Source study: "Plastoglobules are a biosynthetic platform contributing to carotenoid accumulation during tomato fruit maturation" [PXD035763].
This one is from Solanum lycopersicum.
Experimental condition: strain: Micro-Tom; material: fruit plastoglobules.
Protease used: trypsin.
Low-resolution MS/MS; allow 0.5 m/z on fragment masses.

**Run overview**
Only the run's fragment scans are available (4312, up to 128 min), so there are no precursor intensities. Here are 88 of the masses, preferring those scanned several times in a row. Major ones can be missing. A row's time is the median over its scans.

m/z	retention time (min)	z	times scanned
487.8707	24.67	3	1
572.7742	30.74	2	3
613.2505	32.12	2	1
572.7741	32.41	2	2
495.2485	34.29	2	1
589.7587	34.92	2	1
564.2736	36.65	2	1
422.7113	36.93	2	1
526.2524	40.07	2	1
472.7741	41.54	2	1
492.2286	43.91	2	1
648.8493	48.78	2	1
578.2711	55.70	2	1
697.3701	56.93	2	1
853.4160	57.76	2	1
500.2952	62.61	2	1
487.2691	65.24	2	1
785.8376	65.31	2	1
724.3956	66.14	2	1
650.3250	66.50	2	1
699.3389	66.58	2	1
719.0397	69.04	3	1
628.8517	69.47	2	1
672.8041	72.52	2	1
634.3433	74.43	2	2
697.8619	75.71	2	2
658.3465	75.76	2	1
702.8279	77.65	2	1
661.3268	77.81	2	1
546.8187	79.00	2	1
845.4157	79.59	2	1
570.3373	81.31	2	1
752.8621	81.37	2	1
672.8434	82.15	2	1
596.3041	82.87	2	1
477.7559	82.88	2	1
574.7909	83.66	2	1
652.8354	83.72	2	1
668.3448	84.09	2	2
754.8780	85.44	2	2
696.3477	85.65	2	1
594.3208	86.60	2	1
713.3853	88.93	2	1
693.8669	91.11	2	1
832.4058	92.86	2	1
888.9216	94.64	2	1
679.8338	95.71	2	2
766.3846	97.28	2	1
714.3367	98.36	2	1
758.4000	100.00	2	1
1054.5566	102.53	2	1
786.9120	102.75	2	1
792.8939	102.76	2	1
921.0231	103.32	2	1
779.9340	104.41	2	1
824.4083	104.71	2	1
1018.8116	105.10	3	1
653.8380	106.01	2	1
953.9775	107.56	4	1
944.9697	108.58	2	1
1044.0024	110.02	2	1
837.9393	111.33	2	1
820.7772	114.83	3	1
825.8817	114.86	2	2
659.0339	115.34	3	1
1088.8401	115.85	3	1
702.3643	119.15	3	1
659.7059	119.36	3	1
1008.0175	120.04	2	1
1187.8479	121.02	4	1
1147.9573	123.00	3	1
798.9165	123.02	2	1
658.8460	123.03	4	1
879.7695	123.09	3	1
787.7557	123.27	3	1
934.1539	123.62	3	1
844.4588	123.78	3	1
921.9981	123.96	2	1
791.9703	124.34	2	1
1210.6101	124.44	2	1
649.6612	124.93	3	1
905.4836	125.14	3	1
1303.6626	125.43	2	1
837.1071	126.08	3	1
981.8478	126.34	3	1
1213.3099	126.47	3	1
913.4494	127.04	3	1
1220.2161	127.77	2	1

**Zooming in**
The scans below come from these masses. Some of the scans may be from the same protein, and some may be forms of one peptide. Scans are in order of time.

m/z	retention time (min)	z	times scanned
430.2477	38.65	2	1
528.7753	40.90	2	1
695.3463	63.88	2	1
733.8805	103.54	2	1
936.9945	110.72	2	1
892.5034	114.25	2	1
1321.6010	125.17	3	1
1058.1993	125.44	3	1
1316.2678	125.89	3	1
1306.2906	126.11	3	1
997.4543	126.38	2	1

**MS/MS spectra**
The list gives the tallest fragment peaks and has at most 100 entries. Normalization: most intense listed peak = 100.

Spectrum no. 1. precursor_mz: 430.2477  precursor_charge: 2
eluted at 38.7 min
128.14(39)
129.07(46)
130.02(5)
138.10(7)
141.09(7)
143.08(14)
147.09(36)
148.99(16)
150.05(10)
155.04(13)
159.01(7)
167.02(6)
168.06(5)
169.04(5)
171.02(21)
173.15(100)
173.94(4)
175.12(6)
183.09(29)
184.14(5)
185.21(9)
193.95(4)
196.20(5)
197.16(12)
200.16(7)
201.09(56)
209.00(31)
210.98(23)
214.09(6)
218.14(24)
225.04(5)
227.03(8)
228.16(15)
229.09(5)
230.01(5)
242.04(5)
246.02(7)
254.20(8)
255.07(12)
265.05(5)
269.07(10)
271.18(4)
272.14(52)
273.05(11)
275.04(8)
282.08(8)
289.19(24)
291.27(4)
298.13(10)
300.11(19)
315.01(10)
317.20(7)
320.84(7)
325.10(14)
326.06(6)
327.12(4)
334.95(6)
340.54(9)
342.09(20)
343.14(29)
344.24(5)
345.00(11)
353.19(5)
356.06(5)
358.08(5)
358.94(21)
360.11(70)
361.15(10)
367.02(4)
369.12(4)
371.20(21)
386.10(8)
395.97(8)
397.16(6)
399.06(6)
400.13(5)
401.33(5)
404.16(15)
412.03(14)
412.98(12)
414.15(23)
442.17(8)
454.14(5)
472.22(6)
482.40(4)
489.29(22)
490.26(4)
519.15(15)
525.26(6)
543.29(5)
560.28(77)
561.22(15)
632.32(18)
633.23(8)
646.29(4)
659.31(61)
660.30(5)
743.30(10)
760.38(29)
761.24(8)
Rank 1: VTVAEAAAK
Conf.: confident, 99%
Alternatives: none found
Protein: Uncharacterized protein (LOC101258515, A0A3Q7IR66)
Explained peaks:
m/z 147.09: y1
m/z 218.14: y2
m/z 289.19: y3
m/z 360.11: y4
m/z 489.29: y5
m/z 560.28: y6
m/z 659.31: y7
m/z 760.38: y8
m/z 201.09: b2
m/z 300.11: b3
m/z 371.20: b4
m/z 129.07: y1-H2O
m/z 271.18: y3-H2O
m/z 183.09: b2-H2O
m/z 282.08: b3-H2O
m/z 353.19: b4-H2O
m/z 173.15: a2
m/z 272.14: a3
m/z 361.15: y4 13C
m/z 490.26: y5 13C
m/z 561.22: y6 13C
m/z 660.30: y7 13C
m/z 761.24: y8 13C

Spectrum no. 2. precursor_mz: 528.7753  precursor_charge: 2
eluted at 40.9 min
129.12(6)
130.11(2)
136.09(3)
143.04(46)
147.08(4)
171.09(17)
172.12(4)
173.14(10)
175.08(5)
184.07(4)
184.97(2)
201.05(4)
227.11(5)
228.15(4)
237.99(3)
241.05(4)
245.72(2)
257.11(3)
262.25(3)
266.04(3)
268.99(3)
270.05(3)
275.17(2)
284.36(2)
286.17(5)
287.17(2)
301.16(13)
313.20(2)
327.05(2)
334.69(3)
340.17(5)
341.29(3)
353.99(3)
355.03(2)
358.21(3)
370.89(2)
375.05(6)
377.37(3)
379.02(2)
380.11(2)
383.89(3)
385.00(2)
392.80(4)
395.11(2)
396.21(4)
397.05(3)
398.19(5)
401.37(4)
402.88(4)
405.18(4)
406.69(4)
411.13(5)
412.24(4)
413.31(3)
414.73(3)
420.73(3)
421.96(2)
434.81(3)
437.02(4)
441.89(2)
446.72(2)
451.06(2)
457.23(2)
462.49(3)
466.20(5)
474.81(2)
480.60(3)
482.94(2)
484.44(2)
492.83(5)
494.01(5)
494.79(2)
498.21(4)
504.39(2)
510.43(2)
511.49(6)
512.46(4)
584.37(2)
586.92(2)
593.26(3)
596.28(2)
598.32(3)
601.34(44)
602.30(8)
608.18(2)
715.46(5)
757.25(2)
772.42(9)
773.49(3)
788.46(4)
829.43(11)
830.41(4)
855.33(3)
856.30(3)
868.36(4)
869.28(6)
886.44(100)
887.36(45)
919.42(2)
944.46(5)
Rank 1: AVGGGNPELSR
Conf.: confident, 99%
Alternatives: none found
Protein: a variant or close relative of Uncharacterized protein (LOC101258515, A0A3Q7IR66)
Explained peaks:
m/z 175.08: y1
m/z 262.25: y2
m/z 601.34: y5
m/z 301.16: y5^2
m/z 715.46: y6
m/z 772.42: y7
m/z 829.43: y8
m/z 886.44: y9
m/z 171.09: b2
m/z 143.04: a2
m/z 602.30: y5 13C
m/z 773.49: y7 13C
m/z 830.41: y8 13C
m/z 887.36: y9 13C

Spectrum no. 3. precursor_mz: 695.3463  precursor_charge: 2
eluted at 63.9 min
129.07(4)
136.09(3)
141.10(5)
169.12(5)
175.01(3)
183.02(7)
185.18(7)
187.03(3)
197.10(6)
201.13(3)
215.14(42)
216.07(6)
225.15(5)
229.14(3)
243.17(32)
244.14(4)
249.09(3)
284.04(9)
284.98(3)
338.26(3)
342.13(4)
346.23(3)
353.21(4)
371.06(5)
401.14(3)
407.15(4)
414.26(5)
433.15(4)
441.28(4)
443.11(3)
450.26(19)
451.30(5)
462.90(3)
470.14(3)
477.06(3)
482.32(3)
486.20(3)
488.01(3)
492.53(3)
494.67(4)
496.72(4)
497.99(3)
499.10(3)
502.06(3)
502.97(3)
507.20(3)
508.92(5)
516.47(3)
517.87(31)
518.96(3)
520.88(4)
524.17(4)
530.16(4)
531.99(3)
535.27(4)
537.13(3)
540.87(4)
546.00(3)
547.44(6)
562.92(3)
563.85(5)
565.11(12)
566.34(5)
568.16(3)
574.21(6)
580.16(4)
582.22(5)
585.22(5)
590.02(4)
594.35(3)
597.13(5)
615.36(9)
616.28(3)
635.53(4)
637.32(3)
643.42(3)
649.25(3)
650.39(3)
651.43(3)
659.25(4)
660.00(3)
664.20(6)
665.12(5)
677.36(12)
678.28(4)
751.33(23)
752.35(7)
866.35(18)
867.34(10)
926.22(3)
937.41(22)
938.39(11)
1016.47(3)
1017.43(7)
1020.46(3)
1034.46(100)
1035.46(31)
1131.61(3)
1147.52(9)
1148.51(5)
Rank 1: EILPADSVDSSTR
Conf.: confident, 99%
Alternatives: none found
Protein: Serpin domain-containing protein (LOC112940027, A0A3Q7GAG7)
Explained peaks:
m/z 175.01: y1
m/z 450.26: y4
m/z 565.11: y5
m/z 664.20: y6
m/z 751.33: y7
m/z 866.35: y8
m/z 937.41: y9
m/z 1034.46: y10
m/z 517.87: y10^2
m/z 1147.52: y11
m/z 243.17: b2
m/z 433.15: y4-NH3
m/z 1016.47: y10-H2O
m/z 1017.43: y10-NH3
m/z 225.15: b2-H2O
m/z 338.26: b3-H2O
m/z 215.14: a2
m/z 451.30: y4 13C
m/z 752.35: y7 13C
m/z 867.34: y8 13C
m/z 938.39: y9 13C
m/z 1035.46: y10 13C
m/z 1148.51: y11 13C

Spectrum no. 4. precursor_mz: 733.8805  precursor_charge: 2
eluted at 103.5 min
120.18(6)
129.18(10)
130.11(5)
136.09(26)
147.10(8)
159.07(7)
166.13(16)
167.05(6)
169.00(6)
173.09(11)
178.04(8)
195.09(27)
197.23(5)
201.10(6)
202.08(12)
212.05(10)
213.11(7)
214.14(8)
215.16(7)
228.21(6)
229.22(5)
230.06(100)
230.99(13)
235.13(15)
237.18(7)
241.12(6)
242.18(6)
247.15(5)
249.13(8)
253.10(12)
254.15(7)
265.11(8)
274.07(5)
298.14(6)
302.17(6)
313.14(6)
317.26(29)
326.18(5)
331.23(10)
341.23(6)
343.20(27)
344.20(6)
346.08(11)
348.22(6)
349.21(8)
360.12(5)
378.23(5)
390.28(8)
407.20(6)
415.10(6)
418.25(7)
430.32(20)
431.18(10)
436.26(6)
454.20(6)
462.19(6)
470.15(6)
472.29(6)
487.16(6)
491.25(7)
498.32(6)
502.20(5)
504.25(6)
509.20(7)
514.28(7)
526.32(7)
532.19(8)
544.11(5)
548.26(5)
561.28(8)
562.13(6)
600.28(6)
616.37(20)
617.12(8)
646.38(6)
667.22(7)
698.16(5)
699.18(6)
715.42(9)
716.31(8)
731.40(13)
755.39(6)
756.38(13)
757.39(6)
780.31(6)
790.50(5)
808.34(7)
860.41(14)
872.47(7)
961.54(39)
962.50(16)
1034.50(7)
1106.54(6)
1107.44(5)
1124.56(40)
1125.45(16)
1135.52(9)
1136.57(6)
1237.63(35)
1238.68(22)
Rank 1: DNFGYTPLLEAVK
Conf.: doubtful, 35%
Alternatives: none found
Protein: Potassium channel (A0A3Q7FQ84), if the peptide is right
Explained peaks:
m/z 147.10: y1
m/z 317.26: y3
m/z 1237.63: y11
m/z 230.06: b2
m/z 698.16: b6
m/z 129.18: y1-H2O
m/z 228.21: y2-H2O
m/z 212.05: b2-H2O
m/z 360.12: b3-NH3
m/z 202.08: a2
m/z 349.21: a3
m/z 120.18: imm(F)
m/z 136.09: imm(Y)
m/z 1238.68: y11 13C

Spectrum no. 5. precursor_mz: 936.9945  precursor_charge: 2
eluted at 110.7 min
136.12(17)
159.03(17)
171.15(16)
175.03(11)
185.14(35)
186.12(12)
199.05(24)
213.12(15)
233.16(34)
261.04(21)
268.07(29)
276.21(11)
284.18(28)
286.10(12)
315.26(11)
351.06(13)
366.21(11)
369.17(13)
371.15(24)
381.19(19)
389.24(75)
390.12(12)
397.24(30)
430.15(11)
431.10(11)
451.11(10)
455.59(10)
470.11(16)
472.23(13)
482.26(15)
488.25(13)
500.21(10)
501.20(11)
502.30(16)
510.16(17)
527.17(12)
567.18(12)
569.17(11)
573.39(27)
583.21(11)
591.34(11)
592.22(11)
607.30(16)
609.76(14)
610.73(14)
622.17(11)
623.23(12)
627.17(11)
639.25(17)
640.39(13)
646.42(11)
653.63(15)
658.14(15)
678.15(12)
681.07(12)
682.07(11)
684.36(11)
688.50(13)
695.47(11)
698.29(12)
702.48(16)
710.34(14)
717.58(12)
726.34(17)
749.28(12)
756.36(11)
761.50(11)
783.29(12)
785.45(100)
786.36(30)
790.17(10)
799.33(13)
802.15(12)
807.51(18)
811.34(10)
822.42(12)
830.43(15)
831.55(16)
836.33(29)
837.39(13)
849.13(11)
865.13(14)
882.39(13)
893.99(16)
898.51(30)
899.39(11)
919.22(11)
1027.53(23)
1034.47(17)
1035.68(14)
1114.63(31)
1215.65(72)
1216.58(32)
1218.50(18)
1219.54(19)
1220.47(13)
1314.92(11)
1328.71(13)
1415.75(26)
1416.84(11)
Rank 1: SATPTSITSEIPDALLEK
Conf.: confident, 99%
Alternatives: none found
Protein: NAD(P)-binding domain-containing protein (LOC101245302, A0A3Q7IHG3)
Explained peaks:
m/z 276.21: y2
m/z 389.24: y3
m/z 502.30: y4
m/z 573.39: y5
m/z 688.50: y6
m/z 785.45: y7
m/z 898.51: y8
m/z 1027.53: y9
m/z 1114.63: y10
m/z 1215.65: y11
m/z 1328.71: y12
m/z 1415.75: y13
m/z 807.51: y15^2
m/z 159.03: b2
m/z 527.17: b6-H2O
m/z 430.15: a5
m/z 390.12: y3 13C
m/z 786.36: y7 13C
m/z 899.39: y8 13C
m/z 1216.58: y11 13C
m/z 1416.84: y13 13C

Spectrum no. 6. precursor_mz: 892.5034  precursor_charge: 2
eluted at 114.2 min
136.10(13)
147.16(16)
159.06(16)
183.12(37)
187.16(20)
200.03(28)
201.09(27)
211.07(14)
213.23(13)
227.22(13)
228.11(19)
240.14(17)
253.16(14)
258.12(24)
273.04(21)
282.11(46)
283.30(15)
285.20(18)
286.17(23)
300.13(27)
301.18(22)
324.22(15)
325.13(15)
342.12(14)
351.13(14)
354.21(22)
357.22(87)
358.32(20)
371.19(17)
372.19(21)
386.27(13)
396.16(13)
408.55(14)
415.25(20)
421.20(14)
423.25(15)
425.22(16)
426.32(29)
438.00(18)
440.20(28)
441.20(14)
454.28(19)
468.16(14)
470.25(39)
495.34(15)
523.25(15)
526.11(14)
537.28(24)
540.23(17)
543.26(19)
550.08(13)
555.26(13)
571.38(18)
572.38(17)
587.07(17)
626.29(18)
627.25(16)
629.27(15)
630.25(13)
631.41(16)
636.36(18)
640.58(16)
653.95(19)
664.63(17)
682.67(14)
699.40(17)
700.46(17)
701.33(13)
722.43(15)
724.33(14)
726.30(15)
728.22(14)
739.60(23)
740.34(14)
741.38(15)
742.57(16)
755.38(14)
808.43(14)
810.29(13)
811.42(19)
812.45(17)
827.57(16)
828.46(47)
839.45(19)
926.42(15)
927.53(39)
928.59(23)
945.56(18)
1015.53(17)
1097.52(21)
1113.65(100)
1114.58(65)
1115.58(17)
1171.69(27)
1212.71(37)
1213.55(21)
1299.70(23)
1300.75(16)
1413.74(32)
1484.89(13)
Rank 1: LSVANSVWVEQTLPLK
Conf.: confident, 99%
Alternatives: none found
Protein: Serpin domain-containing protein (LOC112940027, A0A3Q7GAG7)
Explained peaks:
m/z 147.16: y1
m/z 357.22: y3
m/z 470.25: y4
m/z 571.38: y5
m/z 699.40: y6
m/z 828.46: y7
m/z 927.53: y8
m/z 1113.65: y9
m/z 1212.71: y10
m/z 1299.70: y11
m/z 1413.74: y12
m/z 1484.89: y13
m/z 201.09: b2
m/z 300.13: b3
m/z 371.19: b4
m/z 811.42: y7-NH3
m/z 183.12: b2-H2O
m/z 282.11: b3-H2O
m/z 468.16: b5-NH3
m/z 555.26: b6-NH3
m/z 839.45: b8-H2O
m/z 159.06: imm(W)
m/z 358.32: y3 13C
m/z 928.59: y8 13C
m/z 1114.58: y9 13C
m/z 1300.75: y11 13C

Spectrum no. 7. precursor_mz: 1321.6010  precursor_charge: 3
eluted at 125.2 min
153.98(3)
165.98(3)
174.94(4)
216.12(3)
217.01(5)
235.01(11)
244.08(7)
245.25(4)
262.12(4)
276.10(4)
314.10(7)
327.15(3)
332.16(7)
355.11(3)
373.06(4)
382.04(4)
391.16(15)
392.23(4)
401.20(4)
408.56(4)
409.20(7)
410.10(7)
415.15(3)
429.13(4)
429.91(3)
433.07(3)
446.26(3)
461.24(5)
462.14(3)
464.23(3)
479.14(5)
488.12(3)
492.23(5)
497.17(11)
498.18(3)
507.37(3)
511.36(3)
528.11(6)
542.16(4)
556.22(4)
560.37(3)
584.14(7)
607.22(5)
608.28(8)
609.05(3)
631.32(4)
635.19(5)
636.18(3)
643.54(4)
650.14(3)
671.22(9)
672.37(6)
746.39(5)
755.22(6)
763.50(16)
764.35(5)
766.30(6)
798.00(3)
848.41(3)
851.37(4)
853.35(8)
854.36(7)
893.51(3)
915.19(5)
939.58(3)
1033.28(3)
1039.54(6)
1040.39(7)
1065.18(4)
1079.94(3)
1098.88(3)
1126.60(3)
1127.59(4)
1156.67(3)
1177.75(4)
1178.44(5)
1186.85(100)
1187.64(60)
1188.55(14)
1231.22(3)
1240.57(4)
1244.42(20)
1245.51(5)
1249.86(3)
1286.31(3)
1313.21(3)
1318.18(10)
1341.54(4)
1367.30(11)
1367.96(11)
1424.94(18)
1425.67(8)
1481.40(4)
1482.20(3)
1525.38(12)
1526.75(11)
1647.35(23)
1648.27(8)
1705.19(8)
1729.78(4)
Rank 1: SSSM[Oxidation]FDPFSIDVFDPFRELGFPSTNSGESSAFANTR
Conf.: confident, 99%
Alternatives: none found
Protein: a variant or close relative of SHSP domain-containing protein (A0A3Q7H3Z8)
Explained peaks:
m/z 276.10: y2
m/z 461.24: y4
m/z 608.28: y5
m/z 766.30: y7
m/z 853.35: y8
m/z 1039.54: y10
m/z 1126.60: y11
m/z 1240.57: y12
m/z 1341.54: y13
m/z 763.50: y15^2
m/z 1729.78: y17
m/z 1186.85: y22^2
m/z 1244.42: y23^2
m/z 1367.30: y25^2
m/z 1424.94: y26^2
m/z 1481.40: y27^2
m/z 262.12: b3
m/z 409.20: b4
m/z 556.22: b5
m/z 671.22: b6
m/z 244.08: b3-H2O
m/z 391.16: b4-H2O
m/z 392.23: b4-H2O 13C

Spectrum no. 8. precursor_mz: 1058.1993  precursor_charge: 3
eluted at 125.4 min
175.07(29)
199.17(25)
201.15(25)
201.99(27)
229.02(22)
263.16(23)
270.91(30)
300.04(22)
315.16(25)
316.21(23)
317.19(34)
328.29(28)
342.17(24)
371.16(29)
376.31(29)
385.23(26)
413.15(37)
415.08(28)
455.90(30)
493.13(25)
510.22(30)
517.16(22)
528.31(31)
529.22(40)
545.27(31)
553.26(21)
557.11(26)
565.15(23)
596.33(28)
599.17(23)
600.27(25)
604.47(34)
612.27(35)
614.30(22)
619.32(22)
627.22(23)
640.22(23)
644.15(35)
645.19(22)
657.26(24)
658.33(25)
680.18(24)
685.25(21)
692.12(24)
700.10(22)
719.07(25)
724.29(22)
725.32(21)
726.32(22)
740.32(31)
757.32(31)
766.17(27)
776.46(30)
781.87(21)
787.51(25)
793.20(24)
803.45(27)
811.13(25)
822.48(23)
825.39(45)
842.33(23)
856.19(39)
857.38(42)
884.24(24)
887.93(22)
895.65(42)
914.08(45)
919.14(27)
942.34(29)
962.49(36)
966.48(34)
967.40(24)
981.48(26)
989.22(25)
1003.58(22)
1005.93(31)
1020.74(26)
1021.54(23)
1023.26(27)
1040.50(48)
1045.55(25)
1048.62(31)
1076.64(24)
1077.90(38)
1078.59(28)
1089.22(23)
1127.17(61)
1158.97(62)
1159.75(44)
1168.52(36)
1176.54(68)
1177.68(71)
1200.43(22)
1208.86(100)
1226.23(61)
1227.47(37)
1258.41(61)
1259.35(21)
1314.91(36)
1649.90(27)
Rank 1: IDNSDLVVYLVDISTSFDKQEDIQLM[Oxidation]R
Conf.: confident, 99%
Alternatives: none found
Protein: Uncharacterized protein (LOC101258515, A0A3Q7IR66)
Explained peaks:
m/z 175.07: y1
m/z 1048.62: y8
m/z 1176.54: y9
m/z 857.38: y14^2
m/z 914.08: y15^2
m/z 1077.90: y18^2
m/z 1158.97: y19^2
m/z 1208.86: y20^2
m/z 1258.41: y21^2
m/z 1314.91: y22^2
m/z 229.02: b2
m/z 545.27: b5
m/z 658.33: b6
m/z 757.32: b7
m/z 1127.17: b20^2
m/z 640.22: b6-H2O
m/z 201.15: a2
m/z 315.16: a3
m/z 1020.74: y26^3 or y17^2

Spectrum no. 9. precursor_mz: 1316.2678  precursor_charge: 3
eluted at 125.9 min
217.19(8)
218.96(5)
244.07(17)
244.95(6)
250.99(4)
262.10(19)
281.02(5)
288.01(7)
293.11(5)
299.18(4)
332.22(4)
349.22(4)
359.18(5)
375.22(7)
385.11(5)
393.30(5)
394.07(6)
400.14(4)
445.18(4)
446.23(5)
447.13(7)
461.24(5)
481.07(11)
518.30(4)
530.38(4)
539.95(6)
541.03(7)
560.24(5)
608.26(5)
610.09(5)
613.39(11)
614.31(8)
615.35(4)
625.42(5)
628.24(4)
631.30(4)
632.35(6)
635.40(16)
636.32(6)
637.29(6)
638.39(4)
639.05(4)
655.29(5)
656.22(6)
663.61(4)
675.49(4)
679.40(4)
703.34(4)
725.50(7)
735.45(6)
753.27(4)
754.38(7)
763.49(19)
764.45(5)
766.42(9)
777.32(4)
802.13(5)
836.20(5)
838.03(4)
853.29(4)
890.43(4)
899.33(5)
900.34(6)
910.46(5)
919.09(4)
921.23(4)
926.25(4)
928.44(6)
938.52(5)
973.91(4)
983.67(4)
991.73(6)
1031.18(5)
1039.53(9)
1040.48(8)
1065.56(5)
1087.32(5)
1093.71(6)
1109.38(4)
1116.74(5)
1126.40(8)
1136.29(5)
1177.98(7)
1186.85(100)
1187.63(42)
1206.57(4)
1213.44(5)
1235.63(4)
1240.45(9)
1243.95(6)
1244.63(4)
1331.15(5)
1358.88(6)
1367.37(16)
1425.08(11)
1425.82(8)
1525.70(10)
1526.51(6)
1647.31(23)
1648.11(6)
Relative to scan 7, the neutral mass is about 16.00 Da lighter. Shared peaks include that scan's y7, y10, y11, y12, y15^2, y22^2, y25^2 and y26^2. Moved by the same mass: scan 7's b6 to 655.29.
Rank 1: SSSMFDPFSIDVFDPFRELGFPSTNSGESSAFANTR
Conf.: confident, 99%
Alternatives: none found
Protein: a variant or close relative of SHSP domain-containing protein (A0A3Q7H3Z8)
Explained peaks:
m/z 461.24: y4
m/z 608.26: y5
m/z 679.40: y6
m/z 766.42: y7
m/z 1039.53: y10
m/z 1126.40: y11
m/z 1240.45: y12
m/z 1525.70: y15
m/z 763.49: y15^2
m/z 1186.85: y22^2
m/z 1367.37: y25^2
m/z 1425.08: y26^2
m/z 262.10: b3
m/z 655.29: b6
m/z 899.33: b8
m/z 244.07: b3-H2O
m/z 637.29: b6-H2O
m/z 1526.51: y15 13C

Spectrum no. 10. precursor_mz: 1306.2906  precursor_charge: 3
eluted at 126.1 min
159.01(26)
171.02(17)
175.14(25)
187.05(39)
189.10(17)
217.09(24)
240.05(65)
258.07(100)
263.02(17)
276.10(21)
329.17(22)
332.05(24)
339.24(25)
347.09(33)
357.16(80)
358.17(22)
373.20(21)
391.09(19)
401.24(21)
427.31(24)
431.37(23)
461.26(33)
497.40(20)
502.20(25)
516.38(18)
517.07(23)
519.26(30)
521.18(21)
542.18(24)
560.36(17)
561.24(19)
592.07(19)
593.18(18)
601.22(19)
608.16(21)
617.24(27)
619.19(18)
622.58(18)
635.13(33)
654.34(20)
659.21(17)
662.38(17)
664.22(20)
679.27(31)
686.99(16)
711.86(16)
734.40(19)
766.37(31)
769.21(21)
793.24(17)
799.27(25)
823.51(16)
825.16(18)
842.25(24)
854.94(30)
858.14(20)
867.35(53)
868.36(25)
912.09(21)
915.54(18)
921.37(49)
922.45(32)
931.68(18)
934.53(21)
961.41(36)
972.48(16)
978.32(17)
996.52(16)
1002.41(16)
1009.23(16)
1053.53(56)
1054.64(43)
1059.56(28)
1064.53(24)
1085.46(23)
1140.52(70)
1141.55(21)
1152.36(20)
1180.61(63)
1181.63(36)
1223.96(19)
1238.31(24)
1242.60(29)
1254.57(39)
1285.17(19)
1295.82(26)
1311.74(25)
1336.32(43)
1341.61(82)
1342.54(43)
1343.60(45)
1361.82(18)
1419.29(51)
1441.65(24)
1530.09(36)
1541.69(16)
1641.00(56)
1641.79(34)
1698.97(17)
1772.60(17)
Rank 1: STSVFDPFSIDVFDPFKELGFTVSNSGETSAFANTR
Conf.: confident, 98%
Alternatives: none found
Protein: SHSP domain-containing protein (A0A3Q7H3Z8)
Explained peaks:
m/z 175.14: y1
m/z 461.26: y4
m/z 679.27: y6
m/z 766.37: y7
m/z 867.35: y8
m/z 996.52: y9
m/z 1053.53: y10
m/z 1140.52: y11
m/z 1254.57: y12
m/z 1341.61: y13
m/z 1541.69: y15
m/z 1180.61: y22^2
m/z 1238.31: y23^2
m/z 1311.74: y24^2
m/z 1641.00: y30^2
m/z 189.10: b2
m/z 734.40: b7
m/z 373.20: y3-NH3
m/z 171.02: b2-H2O
m/z 258.07: b3-H2O
m/z 357.16: b4-H2O
m/z 276.10: b3 or y2
m/z 358.17: b4-H2O 13C
m/z 868.36: y8 13C
m/z 1054.64: y10 13C
m/z 1141.55: y11 13C
m/z 1342.54: y13 13C

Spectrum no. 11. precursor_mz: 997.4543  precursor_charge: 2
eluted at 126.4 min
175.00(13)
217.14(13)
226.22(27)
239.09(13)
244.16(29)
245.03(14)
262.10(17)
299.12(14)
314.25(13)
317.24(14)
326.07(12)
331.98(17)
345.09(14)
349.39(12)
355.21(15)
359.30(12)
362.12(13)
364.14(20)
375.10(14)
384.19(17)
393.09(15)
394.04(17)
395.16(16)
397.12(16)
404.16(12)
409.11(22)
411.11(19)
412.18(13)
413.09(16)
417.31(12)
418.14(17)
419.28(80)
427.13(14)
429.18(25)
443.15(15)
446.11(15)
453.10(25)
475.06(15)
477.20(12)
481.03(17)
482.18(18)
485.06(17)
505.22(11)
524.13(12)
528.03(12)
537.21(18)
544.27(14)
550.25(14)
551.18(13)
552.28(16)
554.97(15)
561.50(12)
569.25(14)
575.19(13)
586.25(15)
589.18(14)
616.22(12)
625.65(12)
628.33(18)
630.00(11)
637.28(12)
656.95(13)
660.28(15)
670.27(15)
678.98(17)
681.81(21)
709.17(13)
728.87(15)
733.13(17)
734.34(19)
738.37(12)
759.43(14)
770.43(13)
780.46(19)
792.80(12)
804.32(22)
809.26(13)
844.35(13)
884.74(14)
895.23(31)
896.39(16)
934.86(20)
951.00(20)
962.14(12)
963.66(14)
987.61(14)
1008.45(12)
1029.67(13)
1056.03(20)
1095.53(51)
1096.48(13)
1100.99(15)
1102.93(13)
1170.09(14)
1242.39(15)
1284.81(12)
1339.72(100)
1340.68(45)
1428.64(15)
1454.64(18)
Rank 1: SSSMFDPFSIDVFDPFR
Conf.: confident, 99%
Alternatives: none found
Protein: SHSP domain-containing protein (A0A3Q7H3Z8)
Explained peaks:
m/z 419.28: y3
m/z 780.46: y6
m/z 895.23: y7
m/z 1008.45: y8
m/z 1095.53: y9
m/z 1339.72: y11
m/z 1454.64: y12
m/z 262.10: b3
m/z 393.09: b4
m/z 244.16: b3-H2O
m/z 375.10: b4-H2O
m/z 637.28: b6-H2O
m/z 734.34: b7-H2O
m/z 175.00: b2 or y1
m/z 896.39: y7 13C
m/z 1096.48: y9 13C
m/z 1340.68: y11 13C

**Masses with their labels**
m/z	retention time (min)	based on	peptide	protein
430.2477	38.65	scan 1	VTVAEAAAK	Uncharacterized protein (A0A3Q7IR66)
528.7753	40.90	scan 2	AVGGGNPELSR	a variant or close relative of Uncharacterized protein (A0A3Q7IR66)
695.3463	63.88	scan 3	EILPADSVDSSTR	Serpin domain-containing protein (A0A3Q7GAG7)
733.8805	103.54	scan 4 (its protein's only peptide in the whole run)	DNFGYTPLLEAVK (only a guess)	Potassium channel (A0A3Q7FQ84), if the peptide is right (rests on one peptide)
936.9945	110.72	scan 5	SATPTSITSEIPDALLEK	NAD(P)-binding domain-containing protein (A0A3Q7IHG3)
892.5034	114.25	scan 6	LSVANSVWVEQTLPLK	Serpin domain-containing protein (A0A3Q7GAG7)
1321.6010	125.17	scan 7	SSSM[Oxidation]FDPFSIDVFDPFRELGFPSTNSGESSAFANTR	a variant or close relative of SHSP domain-containing protein (A0A3Q7H3Z8)
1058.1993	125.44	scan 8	IDNSDLVVYLVDISTSFDKQEDIQLM[Oxidation]R	Uncharacterized protein (A0A3Q7IR66)
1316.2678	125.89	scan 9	SSSMFDPFSIDVFDPFRELGFPSTNSGESSAFANTR	a variant or close relative of SHSP domain-containing protein (A0A3Q7H3Z8)
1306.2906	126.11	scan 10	STSVFDPFSIDVFDPFKELGFTVSNSGETSAFANTR	SHSP domain-containing protein (A0A3Q7H3Z8)
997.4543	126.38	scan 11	SSSMFDPFSIDVFDPFR	SHSP domain-containing protein (A0A3Q7H3Z8)

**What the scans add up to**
- Scans 1, 2 and 8: 3 peptides of Uncharacterized protein (LOC101258515, A0A3Q7IR66) or of its close relatives.
- Scans 3 and 6: 2 peptides of Serpin domain-containing protein (LOC112940027, A0A3Q7GAG7). These scans cover residues 94-109 and 154-166 of its 391 residues.
- Scans 7, 9, 10 and 11: 3 peptides of SHSP domain-containing protein (A0A3Q7H3Z8) or of its close relatives.